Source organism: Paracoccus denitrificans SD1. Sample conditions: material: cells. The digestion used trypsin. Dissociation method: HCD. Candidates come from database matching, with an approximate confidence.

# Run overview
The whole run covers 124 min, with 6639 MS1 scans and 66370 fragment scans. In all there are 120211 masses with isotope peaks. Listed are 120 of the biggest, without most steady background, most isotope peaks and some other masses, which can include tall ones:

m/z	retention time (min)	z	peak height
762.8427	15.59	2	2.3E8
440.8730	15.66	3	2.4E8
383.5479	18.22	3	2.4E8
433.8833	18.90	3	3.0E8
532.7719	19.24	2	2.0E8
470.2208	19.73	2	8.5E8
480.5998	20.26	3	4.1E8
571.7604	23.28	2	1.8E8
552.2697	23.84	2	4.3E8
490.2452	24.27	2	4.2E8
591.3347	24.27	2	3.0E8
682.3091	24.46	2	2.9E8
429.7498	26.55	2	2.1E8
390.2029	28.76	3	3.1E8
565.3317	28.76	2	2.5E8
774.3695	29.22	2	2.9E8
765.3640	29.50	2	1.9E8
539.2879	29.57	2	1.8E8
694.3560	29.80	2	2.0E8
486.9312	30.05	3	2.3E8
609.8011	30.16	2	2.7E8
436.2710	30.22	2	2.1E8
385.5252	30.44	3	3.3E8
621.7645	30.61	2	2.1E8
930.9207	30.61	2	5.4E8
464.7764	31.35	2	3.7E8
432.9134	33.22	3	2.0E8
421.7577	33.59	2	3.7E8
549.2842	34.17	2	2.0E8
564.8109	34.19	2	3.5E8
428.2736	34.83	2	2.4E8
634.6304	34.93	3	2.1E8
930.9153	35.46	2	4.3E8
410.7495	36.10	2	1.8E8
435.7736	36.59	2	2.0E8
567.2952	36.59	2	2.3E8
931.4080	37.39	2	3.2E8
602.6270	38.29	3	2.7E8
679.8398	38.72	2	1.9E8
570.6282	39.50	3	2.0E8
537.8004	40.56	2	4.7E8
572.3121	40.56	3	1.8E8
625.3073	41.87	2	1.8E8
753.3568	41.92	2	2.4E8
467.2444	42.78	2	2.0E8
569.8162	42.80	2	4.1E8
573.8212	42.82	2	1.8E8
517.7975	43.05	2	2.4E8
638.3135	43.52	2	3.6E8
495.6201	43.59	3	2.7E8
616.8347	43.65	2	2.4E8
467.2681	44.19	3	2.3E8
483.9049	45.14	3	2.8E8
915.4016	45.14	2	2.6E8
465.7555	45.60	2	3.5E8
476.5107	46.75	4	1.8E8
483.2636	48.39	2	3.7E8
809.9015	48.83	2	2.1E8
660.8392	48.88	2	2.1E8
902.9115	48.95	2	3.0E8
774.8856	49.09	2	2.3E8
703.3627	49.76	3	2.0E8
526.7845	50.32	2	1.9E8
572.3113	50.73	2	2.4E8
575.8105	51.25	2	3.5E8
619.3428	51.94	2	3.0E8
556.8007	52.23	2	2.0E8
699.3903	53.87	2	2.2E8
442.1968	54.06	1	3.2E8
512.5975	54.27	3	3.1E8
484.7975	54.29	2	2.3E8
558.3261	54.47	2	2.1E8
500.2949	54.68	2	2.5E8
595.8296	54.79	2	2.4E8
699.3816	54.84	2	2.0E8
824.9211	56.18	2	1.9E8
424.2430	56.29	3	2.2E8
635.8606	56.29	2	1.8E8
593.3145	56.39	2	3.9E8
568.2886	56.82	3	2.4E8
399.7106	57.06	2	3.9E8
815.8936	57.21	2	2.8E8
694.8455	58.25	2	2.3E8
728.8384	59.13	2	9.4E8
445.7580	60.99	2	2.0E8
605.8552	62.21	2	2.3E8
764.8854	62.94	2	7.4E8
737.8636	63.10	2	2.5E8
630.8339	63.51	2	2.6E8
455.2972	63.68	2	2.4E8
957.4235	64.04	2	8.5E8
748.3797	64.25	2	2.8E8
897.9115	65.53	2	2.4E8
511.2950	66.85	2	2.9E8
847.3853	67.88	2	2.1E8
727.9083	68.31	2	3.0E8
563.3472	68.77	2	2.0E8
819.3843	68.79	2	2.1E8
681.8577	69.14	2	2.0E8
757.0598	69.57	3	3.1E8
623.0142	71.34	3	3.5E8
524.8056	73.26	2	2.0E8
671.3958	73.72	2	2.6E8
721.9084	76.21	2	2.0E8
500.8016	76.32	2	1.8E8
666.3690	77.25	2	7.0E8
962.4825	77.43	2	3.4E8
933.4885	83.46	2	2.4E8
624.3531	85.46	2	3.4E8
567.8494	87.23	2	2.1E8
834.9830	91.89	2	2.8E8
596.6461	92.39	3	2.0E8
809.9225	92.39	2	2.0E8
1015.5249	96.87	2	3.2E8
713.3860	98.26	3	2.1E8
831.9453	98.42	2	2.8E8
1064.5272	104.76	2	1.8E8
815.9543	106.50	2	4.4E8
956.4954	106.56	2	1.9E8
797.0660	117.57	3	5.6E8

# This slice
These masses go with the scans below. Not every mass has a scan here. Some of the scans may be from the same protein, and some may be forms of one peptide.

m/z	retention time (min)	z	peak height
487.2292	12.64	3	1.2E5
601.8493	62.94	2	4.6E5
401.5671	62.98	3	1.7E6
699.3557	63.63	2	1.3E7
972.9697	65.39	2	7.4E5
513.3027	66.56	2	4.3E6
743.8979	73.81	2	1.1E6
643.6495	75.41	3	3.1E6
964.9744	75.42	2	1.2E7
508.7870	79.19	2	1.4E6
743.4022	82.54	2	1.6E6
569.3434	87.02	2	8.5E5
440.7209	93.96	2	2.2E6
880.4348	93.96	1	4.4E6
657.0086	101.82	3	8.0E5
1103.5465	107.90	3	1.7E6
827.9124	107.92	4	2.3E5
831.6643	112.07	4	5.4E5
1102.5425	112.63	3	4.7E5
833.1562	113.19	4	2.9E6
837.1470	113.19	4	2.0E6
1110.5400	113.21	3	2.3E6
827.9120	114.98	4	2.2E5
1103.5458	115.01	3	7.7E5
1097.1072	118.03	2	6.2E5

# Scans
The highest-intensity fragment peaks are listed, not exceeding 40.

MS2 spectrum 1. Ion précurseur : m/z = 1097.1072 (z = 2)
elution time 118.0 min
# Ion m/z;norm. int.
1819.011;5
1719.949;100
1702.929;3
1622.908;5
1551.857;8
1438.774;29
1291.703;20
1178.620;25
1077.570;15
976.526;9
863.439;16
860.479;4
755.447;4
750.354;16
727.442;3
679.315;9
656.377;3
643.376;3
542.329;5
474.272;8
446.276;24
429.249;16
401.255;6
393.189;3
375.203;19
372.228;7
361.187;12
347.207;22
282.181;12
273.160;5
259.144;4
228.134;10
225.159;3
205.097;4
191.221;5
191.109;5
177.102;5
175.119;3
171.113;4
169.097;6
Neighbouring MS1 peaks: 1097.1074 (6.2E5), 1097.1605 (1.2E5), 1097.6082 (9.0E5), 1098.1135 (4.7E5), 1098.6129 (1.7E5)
Ion assignments: y1+ (175.119); y3+ (393.189); y6+ (679.315); y7+ (750.354); y8+ (863.439); y9+ (976.526); y10+ (1077.570); y11+ (1178.620); y12+ (1291.703); y13+ (1438.774); y14+ (1551.857); y15+ (1622.908); y16+ (1719.949); y16++ (860.479); y17+ (1819.011); b2+ (171.113); b3+ (228.134); b4+ (375.203); b5+ (474.272); b8+ (755.447); y16-NH3+ (1702.929); a4+ (347.207); a5+ (446.276); internal PA (169.097); internal GF-CO (177.102); internal GF (205.097); internal PAL (282.181); internal PALF (429.249)
Rank 1: GLGFVPALFLTTLIASQASMR 99%

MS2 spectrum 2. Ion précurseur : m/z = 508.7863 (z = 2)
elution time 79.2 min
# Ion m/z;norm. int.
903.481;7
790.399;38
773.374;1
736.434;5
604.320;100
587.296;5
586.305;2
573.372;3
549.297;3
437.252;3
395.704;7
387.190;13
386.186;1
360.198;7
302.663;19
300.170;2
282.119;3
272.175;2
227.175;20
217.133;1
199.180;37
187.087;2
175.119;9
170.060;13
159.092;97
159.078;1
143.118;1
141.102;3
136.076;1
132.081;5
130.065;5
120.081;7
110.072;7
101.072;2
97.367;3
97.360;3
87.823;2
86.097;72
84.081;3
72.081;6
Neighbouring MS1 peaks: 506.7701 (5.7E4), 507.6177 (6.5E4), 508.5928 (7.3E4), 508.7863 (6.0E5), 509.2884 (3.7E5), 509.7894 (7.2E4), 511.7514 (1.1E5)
Ion assignments: y1+ (175.119); y3+ (360.198); y5+ (604.320); y5++ (302.663); y6+ (790.399); y6++ (395.704); y7+ (903.481); b2+ (227.175); y5-NH3+ (587.296); y6-NH3+ (773.374); y6-NH3++ (387.190); a2+ (199.180); internal LW-CO (272.175); internal LW (300.170); immonium L/I (86.097); immonium Q (101.072); immonium F (120.081); immonium W (159.092)
Rank 1: ILWPFGQR 99%

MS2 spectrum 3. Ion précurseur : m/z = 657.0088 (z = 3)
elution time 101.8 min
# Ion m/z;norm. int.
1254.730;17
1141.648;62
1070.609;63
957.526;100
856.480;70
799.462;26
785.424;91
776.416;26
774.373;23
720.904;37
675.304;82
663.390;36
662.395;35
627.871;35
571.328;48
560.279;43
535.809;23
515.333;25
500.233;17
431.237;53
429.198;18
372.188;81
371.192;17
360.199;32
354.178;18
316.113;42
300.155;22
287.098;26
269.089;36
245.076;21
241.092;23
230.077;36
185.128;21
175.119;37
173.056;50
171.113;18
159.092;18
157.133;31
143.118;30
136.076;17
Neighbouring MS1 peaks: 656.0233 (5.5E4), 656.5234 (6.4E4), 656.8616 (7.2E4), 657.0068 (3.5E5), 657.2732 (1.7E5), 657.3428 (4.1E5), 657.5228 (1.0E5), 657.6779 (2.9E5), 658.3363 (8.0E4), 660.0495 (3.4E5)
Ion assignments: y1+ (175.119); y4+ (515.333); y5+ (662.395); y6+ (799.462); y7+ (856.480); y8+ (957.526); y9+ (1070.609); y9++ (535.809); y10+ (1141.648); y10++ (571.328); y11+ (1254.730); y11++ (627.871); y12++ (663.390); y13++ (720.904); y14++ (785.424); b2+ (173.056); b3+ (230.077); b4+ (287.098); y14-H2O++ (776.416); b4-H2O+ (269.089); internal GI-CO (143.118); internal AL-CO (157.133); internal GI (171.113); internal AL (185.128); internal ED (245.076); internal GIE (300.155); internal EDA (316.113); internal DALA (371.192); internal IEDA (429.198)
Rank 1: GN[Deamidated]GGIEDALALTGHFLQVR 95%

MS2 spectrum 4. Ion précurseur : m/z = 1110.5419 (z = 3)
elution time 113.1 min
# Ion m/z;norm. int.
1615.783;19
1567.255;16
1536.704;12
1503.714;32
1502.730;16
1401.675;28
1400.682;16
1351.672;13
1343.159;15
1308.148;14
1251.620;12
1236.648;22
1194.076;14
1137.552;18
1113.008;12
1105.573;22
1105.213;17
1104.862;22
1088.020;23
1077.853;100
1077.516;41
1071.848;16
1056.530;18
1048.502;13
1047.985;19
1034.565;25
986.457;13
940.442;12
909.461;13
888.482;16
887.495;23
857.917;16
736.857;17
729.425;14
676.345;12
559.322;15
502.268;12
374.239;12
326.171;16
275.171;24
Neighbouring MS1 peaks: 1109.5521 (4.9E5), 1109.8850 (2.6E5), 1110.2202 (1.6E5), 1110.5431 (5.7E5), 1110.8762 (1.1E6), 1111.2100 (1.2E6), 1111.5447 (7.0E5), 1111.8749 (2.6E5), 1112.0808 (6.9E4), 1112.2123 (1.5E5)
Ion assignments: y3+ (275.171); y4+ (374.239); y6+ (559.322); y8+ (729.425); y10+ (887.495); y11+ (1034.565); y13+ (1236.648); y14+ (1351.672); y14++ (676.345); y16+ (1615.783); y18++ (940.442); y21++ (1088.020); y22++ (1137.552); y23++ (1194.076); y26++ (1343.159); y27++ (1400.682); y29++ (1502.730); y30++ (1567.255); y31+++ (1077.516); b3+ (326.171); b10+ (1056.530); b16++ (857.917); b20++ (1113.008); precursor-NH3+++ (1104.862); y31+++ isotope (1077.853)
Rank 1: VPEGFDANLIVSHALETYDMAFGTGLGQVAGK with a sodium ion in place of a proton (+21.982 Da) (unlocalised) 90%

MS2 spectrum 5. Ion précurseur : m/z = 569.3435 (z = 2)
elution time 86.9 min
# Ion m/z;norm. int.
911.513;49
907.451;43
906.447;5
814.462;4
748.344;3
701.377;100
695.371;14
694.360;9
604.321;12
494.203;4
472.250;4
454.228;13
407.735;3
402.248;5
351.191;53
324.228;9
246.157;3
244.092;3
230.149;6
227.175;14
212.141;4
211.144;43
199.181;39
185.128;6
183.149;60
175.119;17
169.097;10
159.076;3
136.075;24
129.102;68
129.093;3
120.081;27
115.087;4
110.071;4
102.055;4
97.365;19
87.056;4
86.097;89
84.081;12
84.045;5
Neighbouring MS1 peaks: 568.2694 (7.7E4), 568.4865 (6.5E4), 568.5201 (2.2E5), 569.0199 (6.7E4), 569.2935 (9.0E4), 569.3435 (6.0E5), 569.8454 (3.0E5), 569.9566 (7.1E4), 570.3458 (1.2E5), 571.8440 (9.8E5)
Ion assignments: y1+ (175.119); y4+ (402.248); y6+ (604.321); y7+ (701.377); y7++ (351.191); y8+ (814.462); y8++ (407.735); y9+ (911.513); b2+ (227.175); b3+ (324.228); a2+ (199.181); internal PA (169.097); internal LP-CO (183.149); internal LP (211.144); immonium L/I (86.097)
Rank 1: LLPLPAMLGGR 99%

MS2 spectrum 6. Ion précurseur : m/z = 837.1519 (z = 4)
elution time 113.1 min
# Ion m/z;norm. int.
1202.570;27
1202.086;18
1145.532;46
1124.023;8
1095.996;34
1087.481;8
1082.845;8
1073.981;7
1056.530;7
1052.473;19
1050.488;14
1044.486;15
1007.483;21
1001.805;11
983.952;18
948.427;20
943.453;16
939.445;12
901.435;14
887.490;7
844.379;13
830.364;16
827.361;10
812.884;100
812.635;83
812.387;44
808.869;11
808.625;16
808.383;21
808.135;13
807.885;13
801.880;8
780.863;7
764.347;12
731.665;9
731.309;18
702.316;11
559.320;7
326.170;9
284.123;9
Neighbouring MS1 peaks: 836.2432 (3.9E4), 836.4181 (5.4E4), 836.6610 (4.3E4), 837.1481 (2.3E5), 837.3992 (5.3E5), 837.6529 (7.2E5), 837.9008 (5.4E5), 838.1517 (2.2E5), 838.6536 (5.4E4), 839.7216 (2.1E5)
Ion assignments: y6+ (559.320); y10+ (887.490); y16++ (808.383); y18++ (948.427); y19++ (983.952); y20++ (1052.473); y21++ (1095.996); y22++ (1145.532); y23++ (1202.086); y27+++ (939.445); y29+++ (1007.483); y30+++ (1050.488); y31+++ (1082.845); y31++++ (812.387); b3+ (326.170); b8+ (830.364); b9+ (943.453); b10+ (1056.530); y21-NH3++ (1087.481); internal PEG (284.123); y31++++ isotope (812.635); y31++++ 2nd isotope (812.884)
Rank 1: VPEGFDANLIVSHALETYDMAFGTGLGQVAGK with a potassium ion in place of a proton (+37.956 Da) (unlocalised) 40%

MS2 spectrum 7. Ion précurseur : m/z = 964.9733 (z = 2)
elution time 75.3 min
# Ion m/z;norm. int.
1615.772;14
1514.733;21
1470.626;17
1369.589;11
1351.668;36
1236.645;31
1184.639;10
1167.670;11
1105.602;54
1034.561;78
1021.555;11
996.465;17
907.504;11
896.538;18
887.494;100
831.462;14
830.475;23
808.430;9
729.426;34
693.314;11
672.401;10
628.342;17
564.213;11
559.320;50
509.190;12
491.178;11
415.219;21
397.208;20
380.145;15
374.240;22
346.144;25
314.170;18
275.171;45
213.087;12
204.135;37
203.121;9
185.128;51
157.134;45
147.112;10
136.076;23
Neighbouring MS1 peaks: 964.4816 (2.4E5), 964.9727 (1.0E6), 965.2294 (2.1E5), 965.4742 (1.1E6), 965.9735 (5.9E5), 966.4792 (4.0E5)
Compared with scan 4, the neutral mass is about 1400.67 Da lighter. Shared peaks include that scan's y4+, y6+, y8+, y10+, y11+, y13+, y14+ and y16+.
Ion assignments: y1+ (147.112); y2+ (204.135); y3+ (275.171); y4+ (374.240); y6+ (559.320); y7+ (672.401); y8+ (729.426); y9+ (830.475); y10+ (887.494); y11+ (1034.561); y12+ (1105.602); y13+ (1236.645); y14+ (1351.668); y15+ (1514.733); y16+ (1615.772); b2+ (185.128); b3+ (314.170); b4+ (415.219); b6+ (693.314); b4-H2O+ (397.208); a2+ (157.134); internal TYD (380.145); internal ETYD (509.190); immonium Y (136.076)
Rank 1: ALETYDMAFGTGLGQVAGK 99%

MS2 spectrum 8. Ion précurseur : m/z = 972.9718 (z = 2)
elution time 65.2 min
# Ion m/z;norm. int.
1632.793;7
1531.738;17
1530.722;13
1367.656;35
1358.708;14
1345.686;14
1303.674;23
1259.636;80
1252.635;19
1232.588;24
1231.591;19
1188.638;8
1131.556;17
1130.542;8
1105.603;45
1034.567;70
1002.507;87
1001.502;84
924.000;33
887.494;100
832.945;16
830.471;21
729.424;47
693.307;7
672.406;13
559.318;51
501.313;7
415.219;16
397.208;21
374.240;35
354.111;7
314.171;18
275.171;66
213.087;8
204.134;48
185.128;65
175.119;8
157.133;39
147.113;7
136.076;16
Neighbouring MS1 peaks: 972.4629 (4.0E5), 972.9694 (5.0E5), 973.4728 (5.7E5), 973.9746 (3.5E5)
Relative to scan 7, this peptide measures about 16.00 Da heavier. Shared peaks include scan 7's y4+, y6+, y7+, y8+, y9+, y10+, y11+ and y12+. Moved by the same mass: scan 7's y13+ to 1252.635, y14+ to 1367.656, y15+ to 1530.722.
Ion assignments: y1+ (147.113); y2+ (204.134); y3+ (275.171); y4+ (374.240); y6+ (559.318); y7+ (672.406); y8+ (729.424); y9+ (830.471); y10+ (887.494); y11+ (1034.567); y12+ (1105.603); y13+ (1252.635); y14+ (1367.656); y15+ (1530.722); b2+ (185.128); b3+ (314.171); b4+ (415.219); b6+ (693.307); y13-CH4SO+ (1188.638); b4-H2O+ (397.208); a2+ (157.133); immonium Y (136.076)
Rank 1: ALETYDM[Oxidation]AFGTGLGQVAGK 99%

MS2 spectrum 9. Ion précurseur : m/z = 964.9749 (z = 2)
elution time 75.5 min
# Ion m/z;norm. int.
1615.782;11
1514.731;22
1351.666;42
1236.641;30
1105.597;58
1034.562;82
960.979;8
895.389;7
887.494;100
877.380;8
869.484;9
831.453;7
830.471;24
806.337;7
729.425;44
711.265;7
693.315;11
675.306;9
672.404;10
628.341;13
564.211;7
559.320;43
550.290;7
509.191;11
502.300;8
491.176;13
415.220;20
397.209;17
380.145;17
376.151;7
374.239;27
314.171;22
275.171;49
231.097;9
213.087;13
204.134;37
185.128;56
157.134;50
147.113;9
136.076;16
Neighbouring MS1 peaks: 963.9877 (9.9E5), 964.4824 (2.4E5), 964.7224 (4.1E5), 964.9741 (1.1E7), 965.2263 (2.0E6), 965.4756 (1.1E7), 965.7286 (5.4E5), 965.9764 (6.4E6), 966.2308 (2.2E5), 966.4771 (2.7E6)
The same precursor as scan 7 and at about the same time. Recurring here: scan 7's y9+, y10+, y11+, y12+, y13+, y14+, y15+ and y16+.
Ion assignments: y1+ (147.113); y2+ (204.134); y3+ (275.171); y4+ (374.239); y5+ (502.300); y6+ (559.320); y7+ (672.404); y8+ (729.425); y9+ (830.471); y10+ (887.494); y11+ (1034.562); y12+ (1105.597); y13+ (1236.641); y14+ (1351.666); y15+ (1514.731); y16+ (1615.782); b2+ (185.128); b3+ (314.171); b4+ (415.220); b6+ (693.315); b8+ (895.389); y10-H2O+ (869.484); b4-H2O+ (397.209); b7-H2O+ (806.337); b8-H2O+ (877.380); a2+ (157.134); internal ET-H2O (213.087); internal ET (231.097); internal TYD (380.145); internal ETYD (509.191); immonium Y (136.076)
Rank 1: ALETYDMAFGTGLGQVAGK 99%

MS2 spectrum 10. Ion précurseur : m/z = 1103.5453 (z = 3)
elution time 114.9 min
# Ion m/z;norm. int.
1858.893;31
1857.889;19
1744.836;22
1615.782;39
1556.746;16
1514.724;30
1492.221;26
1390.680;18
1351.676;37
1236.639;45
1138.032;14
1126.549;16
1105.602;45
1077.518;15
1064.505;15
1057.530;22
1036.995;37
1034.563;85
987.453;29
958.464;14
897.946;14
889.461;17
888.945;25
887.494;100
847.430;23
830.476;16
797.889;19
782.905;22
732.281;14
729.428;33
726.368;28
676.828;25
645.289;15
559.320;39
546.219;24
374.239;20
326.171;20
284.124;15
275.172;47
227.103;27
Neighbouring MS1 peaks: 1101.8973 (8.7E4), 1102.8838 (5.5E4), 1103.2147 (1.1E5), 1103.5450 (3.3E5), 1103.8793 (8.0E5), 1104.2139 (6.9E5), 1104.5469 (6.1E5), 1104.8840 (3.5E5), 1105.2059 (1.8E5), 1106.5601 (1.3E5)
Relative to scan 4, the neutral mass is about 20.99 Da lighter. Recurring here: scan 4's y4+, y6+, y8+, y10+, y11+, y13+, y14+ and y16+. Shifted by that mass, divided by the ion's charge: scan 4's b16++ to 847.430, y29++ to 1492.221, y30++ to 1556.746.
Ion assignments: y3+ (275.172); y4+ (374.239); y6+ (559.320); y8+ (729.428); y9+ (830.476); y10+ (887.494); y11+ (1034.563); y12+ (1105.602); y13+ (1236.639); y14+ (1351.676); y15+ (1514.724); y16+ (1615.782); y17+ (1744.836); y18+ (1857.889); y22++ (1126.549); y29++ (1492.221); y30++ (1556.746); b3+ (326.171); b6+ (645.289); b10+ (1057.530); b14++ (726.368); b15++ (782.905); b16++ (847.430); b17++ (897.946); b19++ (1036.995); b21++ (1138.032); b17-H2O++ (888.945); internal PE (227.103); internal PEG (284.124); internal PEGFD (546.219); y18+ isotope (1858.893)
Rank 1: VPEGFDAN[Deamidated]LIVSHALETYDMAFGTGLGQVAGK 90%

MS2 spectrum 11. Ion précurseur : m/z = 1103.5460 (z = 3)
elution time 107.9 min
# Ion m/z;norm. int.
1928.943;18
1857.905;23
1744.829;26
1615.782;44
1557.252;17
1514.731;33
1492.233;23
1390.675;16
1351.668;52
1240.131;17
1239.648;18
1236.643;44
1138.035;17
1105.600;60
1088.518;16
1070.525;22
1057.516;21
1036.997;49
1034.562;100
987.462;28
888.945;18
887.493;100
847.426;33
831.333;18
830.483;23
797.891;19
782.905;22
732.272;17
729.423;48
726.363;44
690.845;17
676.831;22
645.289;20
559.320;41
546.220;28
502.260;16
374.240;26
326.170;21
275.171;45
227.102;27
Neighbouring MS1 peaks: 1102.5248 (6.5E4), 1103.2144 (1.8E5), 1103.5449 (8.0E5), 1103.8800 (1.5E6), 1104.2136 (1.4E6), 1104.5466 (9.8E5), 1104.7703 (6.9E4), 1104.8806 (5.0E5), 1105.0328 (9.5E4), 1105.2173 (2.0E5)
Same precursor as scan 10, but 7 min earlier. Shared peaks include that scan's y12+, y13+, y14+, y15+, y16+, y17+, y18+ and y29++.
Ion assignments: y3+ (275.171); y4+ (374.240); y6+ (559.320); y8+ (729.423); y10+ (887.493); y11+ (1034.562); y12+ (1105.600); y13+ (1236.643); y14+ (1351.668); y15+ (1514.731); y16+ (1615.782); y17+ (1744.829); y18+ (1857.905); y19+ (1928.943); y24++ (1239.648); y29++ (1492.233); y31+++ (1070.525); b3+ (326.170); b6+ (645.289); b10+ (1057.516); b13++ (690.845); b14++ (726.363); b15++ (782.905); b16++ (847.426); b19++ (1036.997); b21++ (1138.035); b17-H2O++ (888.945); internal PE (227.102); internal PEGFD (546.220)
Rank 1: VPEGFDAN[Deamidated]LIVSHALETYDMAFGTGLGQVAGK 85%

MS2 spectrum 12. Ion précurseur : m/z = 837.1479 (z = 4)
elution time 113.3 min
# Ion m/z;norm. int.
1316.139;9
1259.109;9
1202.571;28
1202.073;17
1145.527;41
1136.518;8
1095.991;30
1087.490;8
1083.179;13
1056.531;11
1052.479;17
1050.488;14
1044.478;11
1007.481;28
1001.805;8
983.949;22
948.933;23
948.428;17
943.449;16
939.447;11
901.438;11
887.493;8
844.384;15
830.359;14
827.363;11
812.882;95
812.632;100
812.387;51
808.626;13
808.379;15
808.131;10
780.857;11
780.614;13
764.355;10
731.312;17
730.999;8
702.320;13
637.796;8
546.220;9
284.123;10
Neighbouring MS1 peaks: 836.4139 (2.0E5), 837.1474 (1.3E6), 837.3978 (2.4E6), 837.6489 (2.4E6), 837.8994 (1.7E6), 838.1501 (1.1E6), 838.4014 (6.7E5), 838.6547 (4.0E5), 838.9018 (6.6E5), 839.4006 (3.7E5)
Ion assignments: y10+ (887.493); y16++ (827.363); y18++ (948.428); y19++ (983.949); y20++ (1052.479); y21++ (1095.991); y21+++ (730.999); y22++ (1145.527); y23++ (1202.073); y27+++ (939.447); y29+++ (1007.481); y30+++ (1050.488); y31++++ (812.387); b8+ (830.359); b9+ (943.449); b10+ (1056.531); y21-NH3++ (1087.490); y22-H2O++ (1136.518); internal PEG (284.123); internal PEGFD (546.220); y31++++ isotope (812.632); y31++++ 2nd isotope (812.882); y18++ isotope (948.933); y23++ isotope (1202.571)
Rank 1: VPEGFDANLIVSHALETYDMAFGTGLGQVAGK, carrying a calcium ion in place of two protons (+37.947 Da) at an undetermined site 40%

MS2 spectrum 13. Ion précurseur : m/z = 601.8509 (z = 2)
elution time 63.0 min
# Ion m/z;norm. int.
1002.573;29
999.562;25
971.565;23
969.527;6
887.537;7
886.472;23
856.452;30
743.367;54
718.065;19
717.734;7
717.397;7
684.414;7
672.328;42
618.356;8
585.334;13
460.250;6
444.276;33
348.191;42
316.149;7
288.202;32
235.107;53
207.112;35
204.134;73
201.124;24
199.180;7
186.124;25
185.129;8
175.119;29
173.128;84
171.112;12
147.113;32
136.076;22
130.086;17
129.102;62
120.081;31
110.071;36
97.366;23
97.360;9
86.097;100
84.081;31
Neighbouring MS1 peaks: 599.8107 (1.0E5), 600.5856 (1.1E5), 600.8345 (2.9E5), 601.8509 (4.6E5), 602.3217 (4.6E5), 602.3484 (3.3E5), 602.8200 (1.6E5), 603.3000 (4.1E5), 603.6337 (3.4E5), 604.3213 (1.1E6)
Ion assignments: y1+ (147.113); y2+ (204.134); y6+ (618.356); y8+ (887.537); y8++ (444.276); y9+ (1002.573); b2+ (201.124); b3+ (316.149); b5+ (585.334); b8+ (886.472); b9+ (999.562); y1-H2O+ (129.102); y1-NH3+ (130.086); y2-H2O+ (186.124); a2+ (173.128); a9+ (971.565); internal GI (171.112); immonium K-NH3 (84.081); immonium L/I (86.097); immonium F (120.081)
Rank 1: SIDLRPFGIGK 90%

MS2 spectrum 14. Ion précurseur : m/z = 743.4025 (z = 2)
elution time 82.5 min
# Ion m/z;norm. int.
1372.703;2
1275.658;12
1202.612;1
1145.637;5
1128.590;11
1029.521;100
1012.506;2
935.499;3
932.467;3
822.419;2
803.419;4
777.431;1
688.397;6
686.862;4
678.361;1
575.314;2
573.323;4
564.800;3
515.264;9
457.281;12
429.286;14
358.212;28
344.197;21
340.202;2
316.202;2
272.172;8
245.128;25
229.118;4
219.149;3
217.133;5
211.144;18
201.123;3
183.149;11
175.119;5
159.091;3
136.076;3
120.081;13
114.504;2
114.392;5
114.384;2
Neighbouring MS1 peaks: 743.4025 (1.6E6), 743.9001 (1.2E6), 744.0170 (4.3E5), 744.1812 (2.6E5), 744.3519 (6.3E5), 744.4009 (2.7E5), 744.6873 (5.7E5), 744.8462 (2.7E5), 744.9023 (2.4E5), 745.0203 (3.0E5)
Ion assignments: y1+ (175.119); y5+ (575.314); y6+ (688.397); y7+ (803.419); y8+ (932.467); y9+ (1029.521); y9++ (515.264); y10+ (1128.590); y10++ (564.800); y11+ (1275.658); y12+ (1372.703); y12++ (686.862); b2+ (211.144); b3+ (358.212); b4+ (457.281); b3-H2O+ (340.202); a2+ (183.149); a4+ (429.286); internal LS (201.123); internal PF-CO (217.133); internal DL (229.118); internal PF (245.128); internal PFV (344.197); immonium F (120.081)
Rank 1: LPFVPEDLALSER 99%

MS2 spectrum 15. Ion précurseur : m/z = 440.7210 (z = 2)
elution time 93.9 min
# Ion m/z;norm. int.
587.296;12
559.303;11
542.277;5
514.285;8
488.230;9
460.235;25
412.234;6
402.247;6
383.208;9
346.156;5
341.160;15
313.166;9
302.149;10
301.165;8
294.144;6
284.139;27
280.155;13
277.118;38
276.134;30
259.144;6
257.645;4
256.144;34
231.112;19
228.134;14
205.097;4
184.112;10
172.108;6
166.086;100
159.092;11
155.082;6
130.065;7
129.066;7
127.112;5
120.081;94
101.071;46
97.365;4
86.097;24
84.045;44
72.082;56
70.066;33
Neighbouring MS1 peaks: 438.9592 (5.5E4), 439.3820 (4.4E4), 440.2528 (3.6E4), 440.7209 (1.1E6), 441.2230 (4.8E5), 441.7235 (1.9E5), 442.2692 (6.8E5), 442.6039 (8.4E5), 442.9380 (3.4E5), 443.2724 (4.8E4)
Ion assignments: y1+ (166.086); y2+ (294.144); b2+ (205.097); b3+ (302.149); b4+ (488.230); b5+ (587.296); y2-H2O+ (276.134); y2-NH3+ (277.118); b3-H2O+ (284.139); a4+ (460.235); a5+ (559.303); internal GP (155.082); internal VQ (228.134); internal GPW (341.160); internal PWV (383.208); immonium P (70.066); immonium V (72.082); immonium Q-NH3 (84.045); immonium Q (101.071); immonium F (120.081); immonium W (159.092)
Rank 1: FGPWVQF 99%

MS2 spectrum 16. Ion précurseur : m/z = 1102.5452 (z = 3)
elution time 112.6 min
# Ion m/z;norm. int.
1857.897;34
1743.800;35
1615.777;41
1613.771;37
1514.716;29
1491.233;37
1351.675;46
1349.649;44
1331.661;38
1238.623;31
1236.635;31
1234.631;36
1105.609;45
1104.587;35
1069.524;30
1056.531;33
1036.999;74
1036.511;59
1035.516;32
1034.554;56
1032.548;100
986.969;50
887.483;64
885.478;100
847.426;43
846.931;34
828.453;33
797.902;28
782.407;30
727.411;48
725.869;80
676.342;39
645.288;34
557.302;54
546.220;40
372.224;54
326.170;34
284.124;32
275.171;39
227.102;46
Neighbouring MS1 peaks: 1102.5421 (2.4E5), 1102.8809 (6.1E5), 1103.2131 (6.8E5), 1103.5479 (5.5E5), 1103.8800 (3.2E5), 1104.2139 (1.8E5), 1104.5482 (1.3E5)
Ion assignments: y3+ (275.171); y10+ (887.483); y11+ (1034.554); y12+ (1105.609); y14+ (1349.649); y16+ (1613.771); y24++ (1238.623); y31+++ (1069.524); b3+ (326.170); b6+ (645.288); b10+ (1056.531); b14++ (725.869); b15++ (782.407); b16++ (846.931); y13-H2O+ (1234.631); y14-H2O+ (1331.661); internal PEG (284.124); internal PEGFD (546.220); b16++ isotope (847.426)
Rank 1: VPEGFDANLIVSHALETYD[Dehydrated]M[Oxidation]AFGTGLGQVAGK 40%

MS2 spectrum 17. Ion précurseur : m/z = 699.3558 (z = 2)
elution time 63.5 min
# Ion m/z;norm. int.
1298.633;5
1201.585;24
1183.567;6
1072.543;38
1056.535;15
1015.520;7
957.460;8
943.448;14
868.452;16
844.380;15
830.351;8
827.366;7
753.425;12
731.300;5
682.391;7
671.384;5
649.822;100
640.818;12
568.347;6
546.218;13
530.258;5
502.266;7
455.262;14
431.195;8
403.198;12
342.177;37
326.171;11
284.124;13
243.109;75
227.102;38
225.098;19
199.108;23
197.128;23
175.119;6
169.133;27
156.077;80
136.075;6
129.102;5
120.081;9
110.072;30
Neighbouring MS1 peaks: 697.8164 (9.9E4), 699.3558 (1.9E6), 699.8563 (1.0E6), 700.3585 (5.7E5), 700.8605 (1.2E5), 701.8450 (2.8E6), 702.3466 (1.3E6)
Ion assignments: y1+ (156.077); y2+ (243.109); y3+ (342.177); y4+ (455.262); y5+ (568.347); y6+ (682.391); y7+ (753.425); y8+ (868.452); y9+ (1015.520); y10+ (1072.543); y11+ (1201.585); y12+ (1298.633); y12++ (649.822); b2+ (197.128); b3+ (326.171); b5+ (530.258); b9+ (943.448); b10+ (1056.535); y2-H2O+ (225.098); y11-H2O+ (1183.567); y12-H2O++ (640.818); a2+ (169.133); a5+ (502.266); internal PE-CO (199.108); internal PE (227.102); internal PEG (284.124); internal PEGF (431.195); internal PEGFD (546.218); immonium H (110.072); immonium F (120.081)
Rank 1: VPEGFDANLIVSH 99%

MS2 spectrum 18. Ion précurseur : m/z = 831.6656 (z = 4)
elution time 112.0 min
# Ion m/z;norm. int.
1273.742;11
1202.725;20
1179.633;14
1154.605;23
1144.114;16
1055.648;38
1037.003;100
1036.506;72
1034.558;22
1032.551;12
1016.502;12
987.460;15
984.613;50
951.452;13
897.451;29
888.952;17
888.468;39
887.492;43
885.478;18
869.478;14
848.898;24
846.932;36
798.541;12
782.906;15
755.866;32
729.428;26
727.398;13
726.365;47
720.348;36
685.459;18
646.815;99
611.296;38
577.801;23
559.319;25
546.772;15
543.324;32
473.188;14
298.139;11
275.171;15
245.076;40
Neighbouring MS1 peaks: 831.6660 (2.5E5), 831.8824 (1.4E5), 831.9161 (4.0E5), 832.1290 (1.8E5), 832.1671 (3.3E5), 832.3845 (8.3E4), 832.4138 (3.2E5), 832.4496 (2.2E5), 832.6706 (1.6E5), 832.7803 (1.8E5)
Compared with scan 8, the neutral mass is about 1378.70 Da heavier. Recurring here: that scan's y3+, y6+, y8+, y10+ and y11+.
Ion assignments: y3+ (275.171); y6+ (559.319); y8+ (729.428); y10+ (887.492); y11+ (1034.558); b16++ (846.932); b17++ (897.451); b19++ (1036.506); y10-H2O+ (869.478); b17-NH3++ (888.952); b19++ isotope (1037.003)
Rank 1: VPEGFDANLIVSHALETYDM[Oxidation]AFGTGLGQVAGK 90%

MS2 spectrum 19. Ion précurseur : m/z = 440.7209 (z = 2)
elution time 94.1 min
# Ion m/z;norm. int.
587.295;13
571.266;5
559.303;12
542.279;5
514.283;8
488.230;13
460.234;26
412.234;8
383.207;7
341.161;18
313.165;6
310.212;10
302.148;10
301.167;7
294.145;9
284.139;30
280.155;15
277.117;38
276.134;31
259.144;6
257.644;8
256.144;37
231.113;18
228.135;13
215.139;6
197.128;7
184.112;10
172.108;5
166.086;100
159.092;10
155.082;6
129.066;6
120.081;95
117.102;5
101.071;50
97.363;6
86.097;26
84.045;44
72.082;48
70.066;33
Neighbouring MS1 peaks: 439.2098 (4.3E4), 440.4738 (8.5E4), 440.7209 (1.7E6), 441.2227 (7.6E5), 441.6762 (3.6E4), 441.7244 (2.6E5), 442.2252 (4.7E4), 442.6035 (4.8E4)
The same precursor as scan 15 and at about the same time. Shared peaks include that scan's b3+, b4+, b5+, y1+ and y2+.
Ion assignments: y1+ (166.086); y2+ (294.145); b3+ (302.148); b4+ (488.230); b5+ (587.295); y2-H2O+ (276.134); y2-NH3+ (277.117); b3-H2O+ (284.139); a4+ (460.234); a5+ (559.303); internal GP (155.082); internal VQ (228.135); internal GPW (341.161); internal PWV (383.207); immonium P (70.066); immonium V (72.082); immonium Q-NH3 (84.045); immonium Q (101.071); immonium F (120.081); immonium W (159.092)
Rank 1: FGPWVQF 98%

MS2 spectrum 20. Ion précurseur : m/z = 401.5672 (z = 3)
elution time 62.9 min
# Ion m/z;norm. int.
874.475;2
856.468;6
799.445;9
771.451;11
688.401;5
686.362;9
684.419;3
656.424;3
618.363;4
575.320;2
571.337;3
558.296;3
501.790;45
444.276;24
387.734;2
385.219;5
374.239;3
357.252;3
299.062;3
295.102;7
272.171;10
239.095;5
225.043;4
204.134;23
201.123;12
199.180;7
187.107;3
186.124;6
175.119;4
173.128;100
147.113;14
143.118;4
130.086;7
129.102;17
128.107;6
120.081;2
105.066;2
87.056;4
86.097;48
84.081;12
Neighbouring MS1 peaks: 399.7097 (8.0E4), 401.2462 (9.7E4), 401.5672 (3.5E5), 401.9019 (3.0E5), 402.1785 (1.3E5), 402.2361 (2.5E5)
The same neutral mass as scan 13, at another charge and at about the same time. Recurring here: that scan's b2+, y1+, y2+, y6+ and y8++.
Ion assignments: y1+ (147.113); y2+ (204.134); y4+ (374.239); y6+ (618.363); y7++ (387.734); y8++ (444.276); y9++ (501.790); b2+ (201.123); y1-H2O+ (129.102); y1-NH3+ (130.086); y2-H2O+ (186.124); y2-NH3+ (187.107); a2+ (173.128); internal DLR (385.219); immonium K-NH3 (84.081); immonium L/I (86.097); immonium F (120.081)
Rank 1: SIDLRPFGIGK 99%

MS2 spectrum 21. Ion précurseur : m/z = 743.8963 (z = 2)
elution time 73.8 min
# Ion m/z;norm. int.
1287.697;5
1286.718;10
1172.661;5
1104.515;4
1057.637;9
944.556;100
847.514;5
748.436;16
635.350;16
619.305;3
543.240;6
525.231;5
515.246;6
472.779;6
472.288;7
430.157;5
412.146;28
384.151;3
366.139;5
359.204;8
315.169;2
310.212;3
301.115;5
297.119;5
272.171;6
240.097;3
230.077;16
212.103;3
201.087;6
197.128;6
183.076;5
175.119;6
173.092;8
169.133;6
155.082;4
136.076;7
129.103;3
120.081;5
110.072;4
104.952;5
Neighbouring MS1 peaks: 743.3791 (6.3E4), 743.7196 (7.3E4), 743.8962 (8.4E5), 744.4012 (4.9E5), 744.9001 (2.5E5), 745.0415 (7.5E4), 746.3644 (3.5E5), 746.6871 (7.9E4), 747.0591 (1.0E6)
Ion assignments: y1+ (175.119); y2+ (272.171); y3+ (359.204); y4+ (472.288); y5+ (635.350); y6+ (748.436); y8+ (944.556); y8++ (472.779); y9+ (1057.637); y10+ (1172.661); y12+ (1286.718); b2+ (201.087); b5+ (430.157); b6+ (543.240); b2-H2O+ (183.076); b3-H2O+ (240.097); b4-H2O+ (297.119); b5-H2O+ (412.146); b6-H2O+ (525.231); a2+ (173.092); a6+ (515.246); internal PV-CO (169.133); internal PV (197.128); internal GGD (230.077); internal AGGD (301.115); internal LPV (310.212); immonium Y (136.076)
Rank 1: EAGGDLPVIYLSPR 99%

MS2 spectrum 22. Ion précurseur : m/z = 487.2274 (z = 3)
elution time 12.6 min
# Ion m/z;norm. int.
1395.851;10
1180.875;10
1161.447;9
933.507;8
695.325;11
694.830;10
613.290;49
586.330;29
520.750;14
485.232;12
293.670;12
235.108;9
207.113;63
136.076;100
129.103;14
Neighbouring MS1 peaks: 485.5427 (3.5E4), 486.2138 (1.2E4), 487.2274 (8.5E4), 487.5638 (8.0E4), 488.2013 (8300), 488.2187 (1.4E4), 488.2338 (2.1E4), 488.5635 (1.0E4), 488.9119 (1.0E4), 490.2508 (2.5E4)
Ion assignments: y5+ (586.330); y5++ (293.670); y8++ (485.232); y9++ (520.750); y11++ (613.290); y12++ (694.830); b2+ (235.108); a2+ (207.113); immonium Y (136.076)
Rank 1: AYGQAHMDPAKDR 90%

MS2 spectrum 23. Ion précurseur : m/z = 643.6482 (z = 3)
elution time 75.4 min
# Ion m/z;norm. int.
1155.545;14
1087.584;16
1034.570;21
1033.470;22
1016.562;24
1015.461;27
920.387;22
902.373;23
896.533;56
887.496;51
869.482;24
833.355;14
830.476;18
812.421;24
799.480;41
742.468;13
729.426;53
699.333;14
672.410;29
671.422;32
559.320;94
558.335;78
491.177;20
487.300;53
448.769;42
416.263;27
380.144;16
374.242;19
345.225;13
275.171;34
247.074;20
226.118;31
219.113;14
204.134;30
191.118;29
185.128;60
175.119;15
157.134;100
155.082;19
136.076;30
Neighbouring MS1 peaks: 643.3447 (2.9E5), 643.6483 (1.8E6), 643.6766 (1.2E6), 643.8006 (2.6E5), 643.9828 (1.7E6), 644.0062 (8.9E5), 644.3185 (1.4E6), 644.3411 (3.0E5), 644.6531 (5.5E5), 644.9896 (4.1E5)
The same neutral mass as scan 7, in a different charge state and at about the same time. Shared peaks include scan 7's y3+, y4+, y6+, y7+, y8+, y9+, y10+ and y11+.
Ion assignments: y2+ (204.134); y3+ (275.171); y4+ (374.242); y6+ (559.320); y7+ (672.410); y8+ (729.426); y9+ (830.476); y10+ (887.496); y11+ (1034.570); b2+ (185.128); y10-H2O+ (869.482); y11-H2O+ (1016.562); y12-H2O+ (1087.584); a2+ (157.134); internal AF-CO (191.118); internal AF (219.113); internal DM (247.074); internal TYD (380.144); immonium Y (136.076)
Rank 1: ALETYDMAFGTGLGQVAGK 90%

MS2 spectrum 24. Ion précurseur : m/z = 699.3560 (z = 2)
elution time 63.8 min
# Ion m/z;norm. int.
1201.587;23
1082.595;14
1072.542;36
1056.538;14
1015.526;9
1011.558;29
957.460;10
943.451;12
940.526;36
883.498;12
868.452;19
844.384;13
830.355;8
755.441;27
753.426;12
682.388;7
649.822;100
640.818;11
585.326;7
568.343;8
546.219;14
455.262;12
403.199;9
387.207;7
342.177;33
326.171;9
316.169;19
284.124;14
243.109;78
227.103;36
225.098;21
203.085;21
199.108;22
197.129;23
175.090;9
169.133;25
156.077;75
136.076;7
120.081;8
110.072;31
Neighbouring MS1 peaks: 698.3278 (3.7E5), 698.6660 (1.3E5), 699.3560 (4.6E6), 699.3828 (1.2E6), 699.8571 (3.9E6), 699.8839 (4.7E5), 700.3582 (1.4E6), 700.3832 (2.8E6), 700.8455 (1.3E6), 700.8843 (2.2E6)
The same precursor as scan 17 and at about the same time. The peaks in common include that scan's y5+, y6+, y7+, y8+, y9+, y10+, y11+ and y12++.
Ion assignments: y1+ (156.077); y2+ (243.109); y3+ (342.177); y4+ (455.262); y5+ (568.343); y6+ (682.388); y7+ (753.426); y8+ (868.452); y9+ (1015.526); y10+ (1072.542); y11+ (1201.587); y12++ (649.822); b2+ (197.129); b3+ (326.171); b9+ (943.451); b10+ (1056.538); y2-H2O+ (225.098); y12-H2O++ (640.818); a2+ (169.133); internal PE-CO (199.108); internal PE (227.103); internal PEG (284.124); internal PEGFD (546.219); immonium H (110.072); immonium F (120.081)
Rank 1: VPEGFDANLIVSH 99%

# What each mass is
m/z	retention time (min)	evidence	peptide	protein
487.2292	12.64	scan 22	AYGQAHMDPAKDR	trmD
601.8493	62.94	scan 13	SIDLRPFGIGK	trmD
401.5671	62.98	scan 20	SIDLRPFGIGK	trmD
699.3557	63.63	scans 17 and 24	VPEGFDANLIVSH	bhcA
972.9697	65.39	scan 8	ALETYDM[Oxidation]AFGTGLGQVAGK	bhcA
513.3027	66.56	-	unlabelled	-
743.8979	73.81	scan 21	EAGGDLPVIYLSPR	trmD
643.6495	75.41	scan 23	ALETYDMAFGTGLGQVAGK	bhcA
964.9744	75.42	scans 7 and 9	ALETYDMAFGTGLGQVAGK	bhcA
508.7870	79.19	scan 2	ILWPFGQR	Cytochrome B561 (A1B2U8)
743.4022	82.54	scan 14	LPFVPEDLALSER	Cytochrome B561 (A1B2U8)
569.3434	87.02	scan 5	LLPLPAMLGGR	recO
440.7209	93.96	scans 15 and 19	FGPWVQF	DUF1468 domain-containing protein (A1BAC3)
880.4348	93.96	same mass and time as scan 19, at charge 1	FGPWVQF	DUF1468 domain-containing protein (A1BAC3)
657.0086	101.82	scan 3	GN[Deamidated]GGIEDALALTGHFLQVR	recO
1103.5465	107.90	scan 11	VPEGFDAN[Deamidated]LIVSHALETYDMAFGTGLGQVAGK	bhcA
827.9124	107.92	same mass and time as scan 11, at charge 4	VPEGFDAN[Deamidated]LIVSHALETYDMAFGTGLGQVAGK	bhcA
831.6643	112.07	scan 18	VPEGFDANLIVSHALETYDM[Oxidation]AFGTGLGQVAGK	bhcA
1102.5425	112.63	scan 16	VPEGFDANLIVSHALETYD[Dehydrated]M[Oxidation]AFGTGLGQVAGK (only a guess)	bhcA, if the peptide is right
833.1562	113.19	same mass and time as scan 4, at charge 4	VPEGFDANLIVSHALETYDMAFGTGLGQVAGK plus a sodium ion in place of a proton (+21.982 Da), site not determined	bhcA
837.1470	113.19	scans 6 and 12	VPEGFDANLIVSHALETYDMAFGTGLGQVAGK plus a potassium ion in place of a proton (+37.956 Da), site not determined (only a guess)	bhcA, if the peptide is right
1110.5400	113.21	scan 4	VPEGFDANLIVSHALETYDMAFGTGLGQVAGK with a sodium ion in place of a proton (+21.982 Da) (unlocalised)	bhcA
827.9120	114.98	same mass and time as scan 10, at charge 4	VPEGFDAN[Deamidated]LIVSHALETYDMAFGTGLGQVAGK	bhcA
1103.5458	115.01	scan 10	VPEGFDAN[Deamidated]LIVSHALETYDMAFGTGLGQVAGK	bhcA
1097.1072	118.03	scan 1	GLGFVPALFLTTLIASQASMR	DUF1468 domain-containing protein (A1BAC3)

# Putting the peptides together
- Scans 1, 15 and 19: 2 peptides of DUF1468 domain-containing protein (Pden_4403, A1BAC3). These scans cover residues 96-116 and 148-154 of its 154 residues.
- Scans 2 and 14: 2 peptides of Cytochrome B561 (Pden_1745, A1B2U8). These scans cover residues 126-146 of its 406 residues.
- Scans 3 and 5: 2 peptides of DNA repair protein RecO (recO, A1B5X7). These scans cover residues 183-212 of its 242 residues.
- Scans 4, 7, 8, 9, 10, 11, 17, 18, 23 and 24: 3 peptides of L-aspartate--glyoxylate aminotransferase (bhcA, A1B8Z3). These scans cover residues 307-338 of its 396 residues. Scans 6, 12 and 16 may belong here too.
- Scans 13, 20, 21 and 22: 3 peptides of tRNA (guanine-N(1)-)-methyltransferase (trmD, A1B8V5). These scans cover residues 66-76, 104-117 and 256-268 of its 289 residues.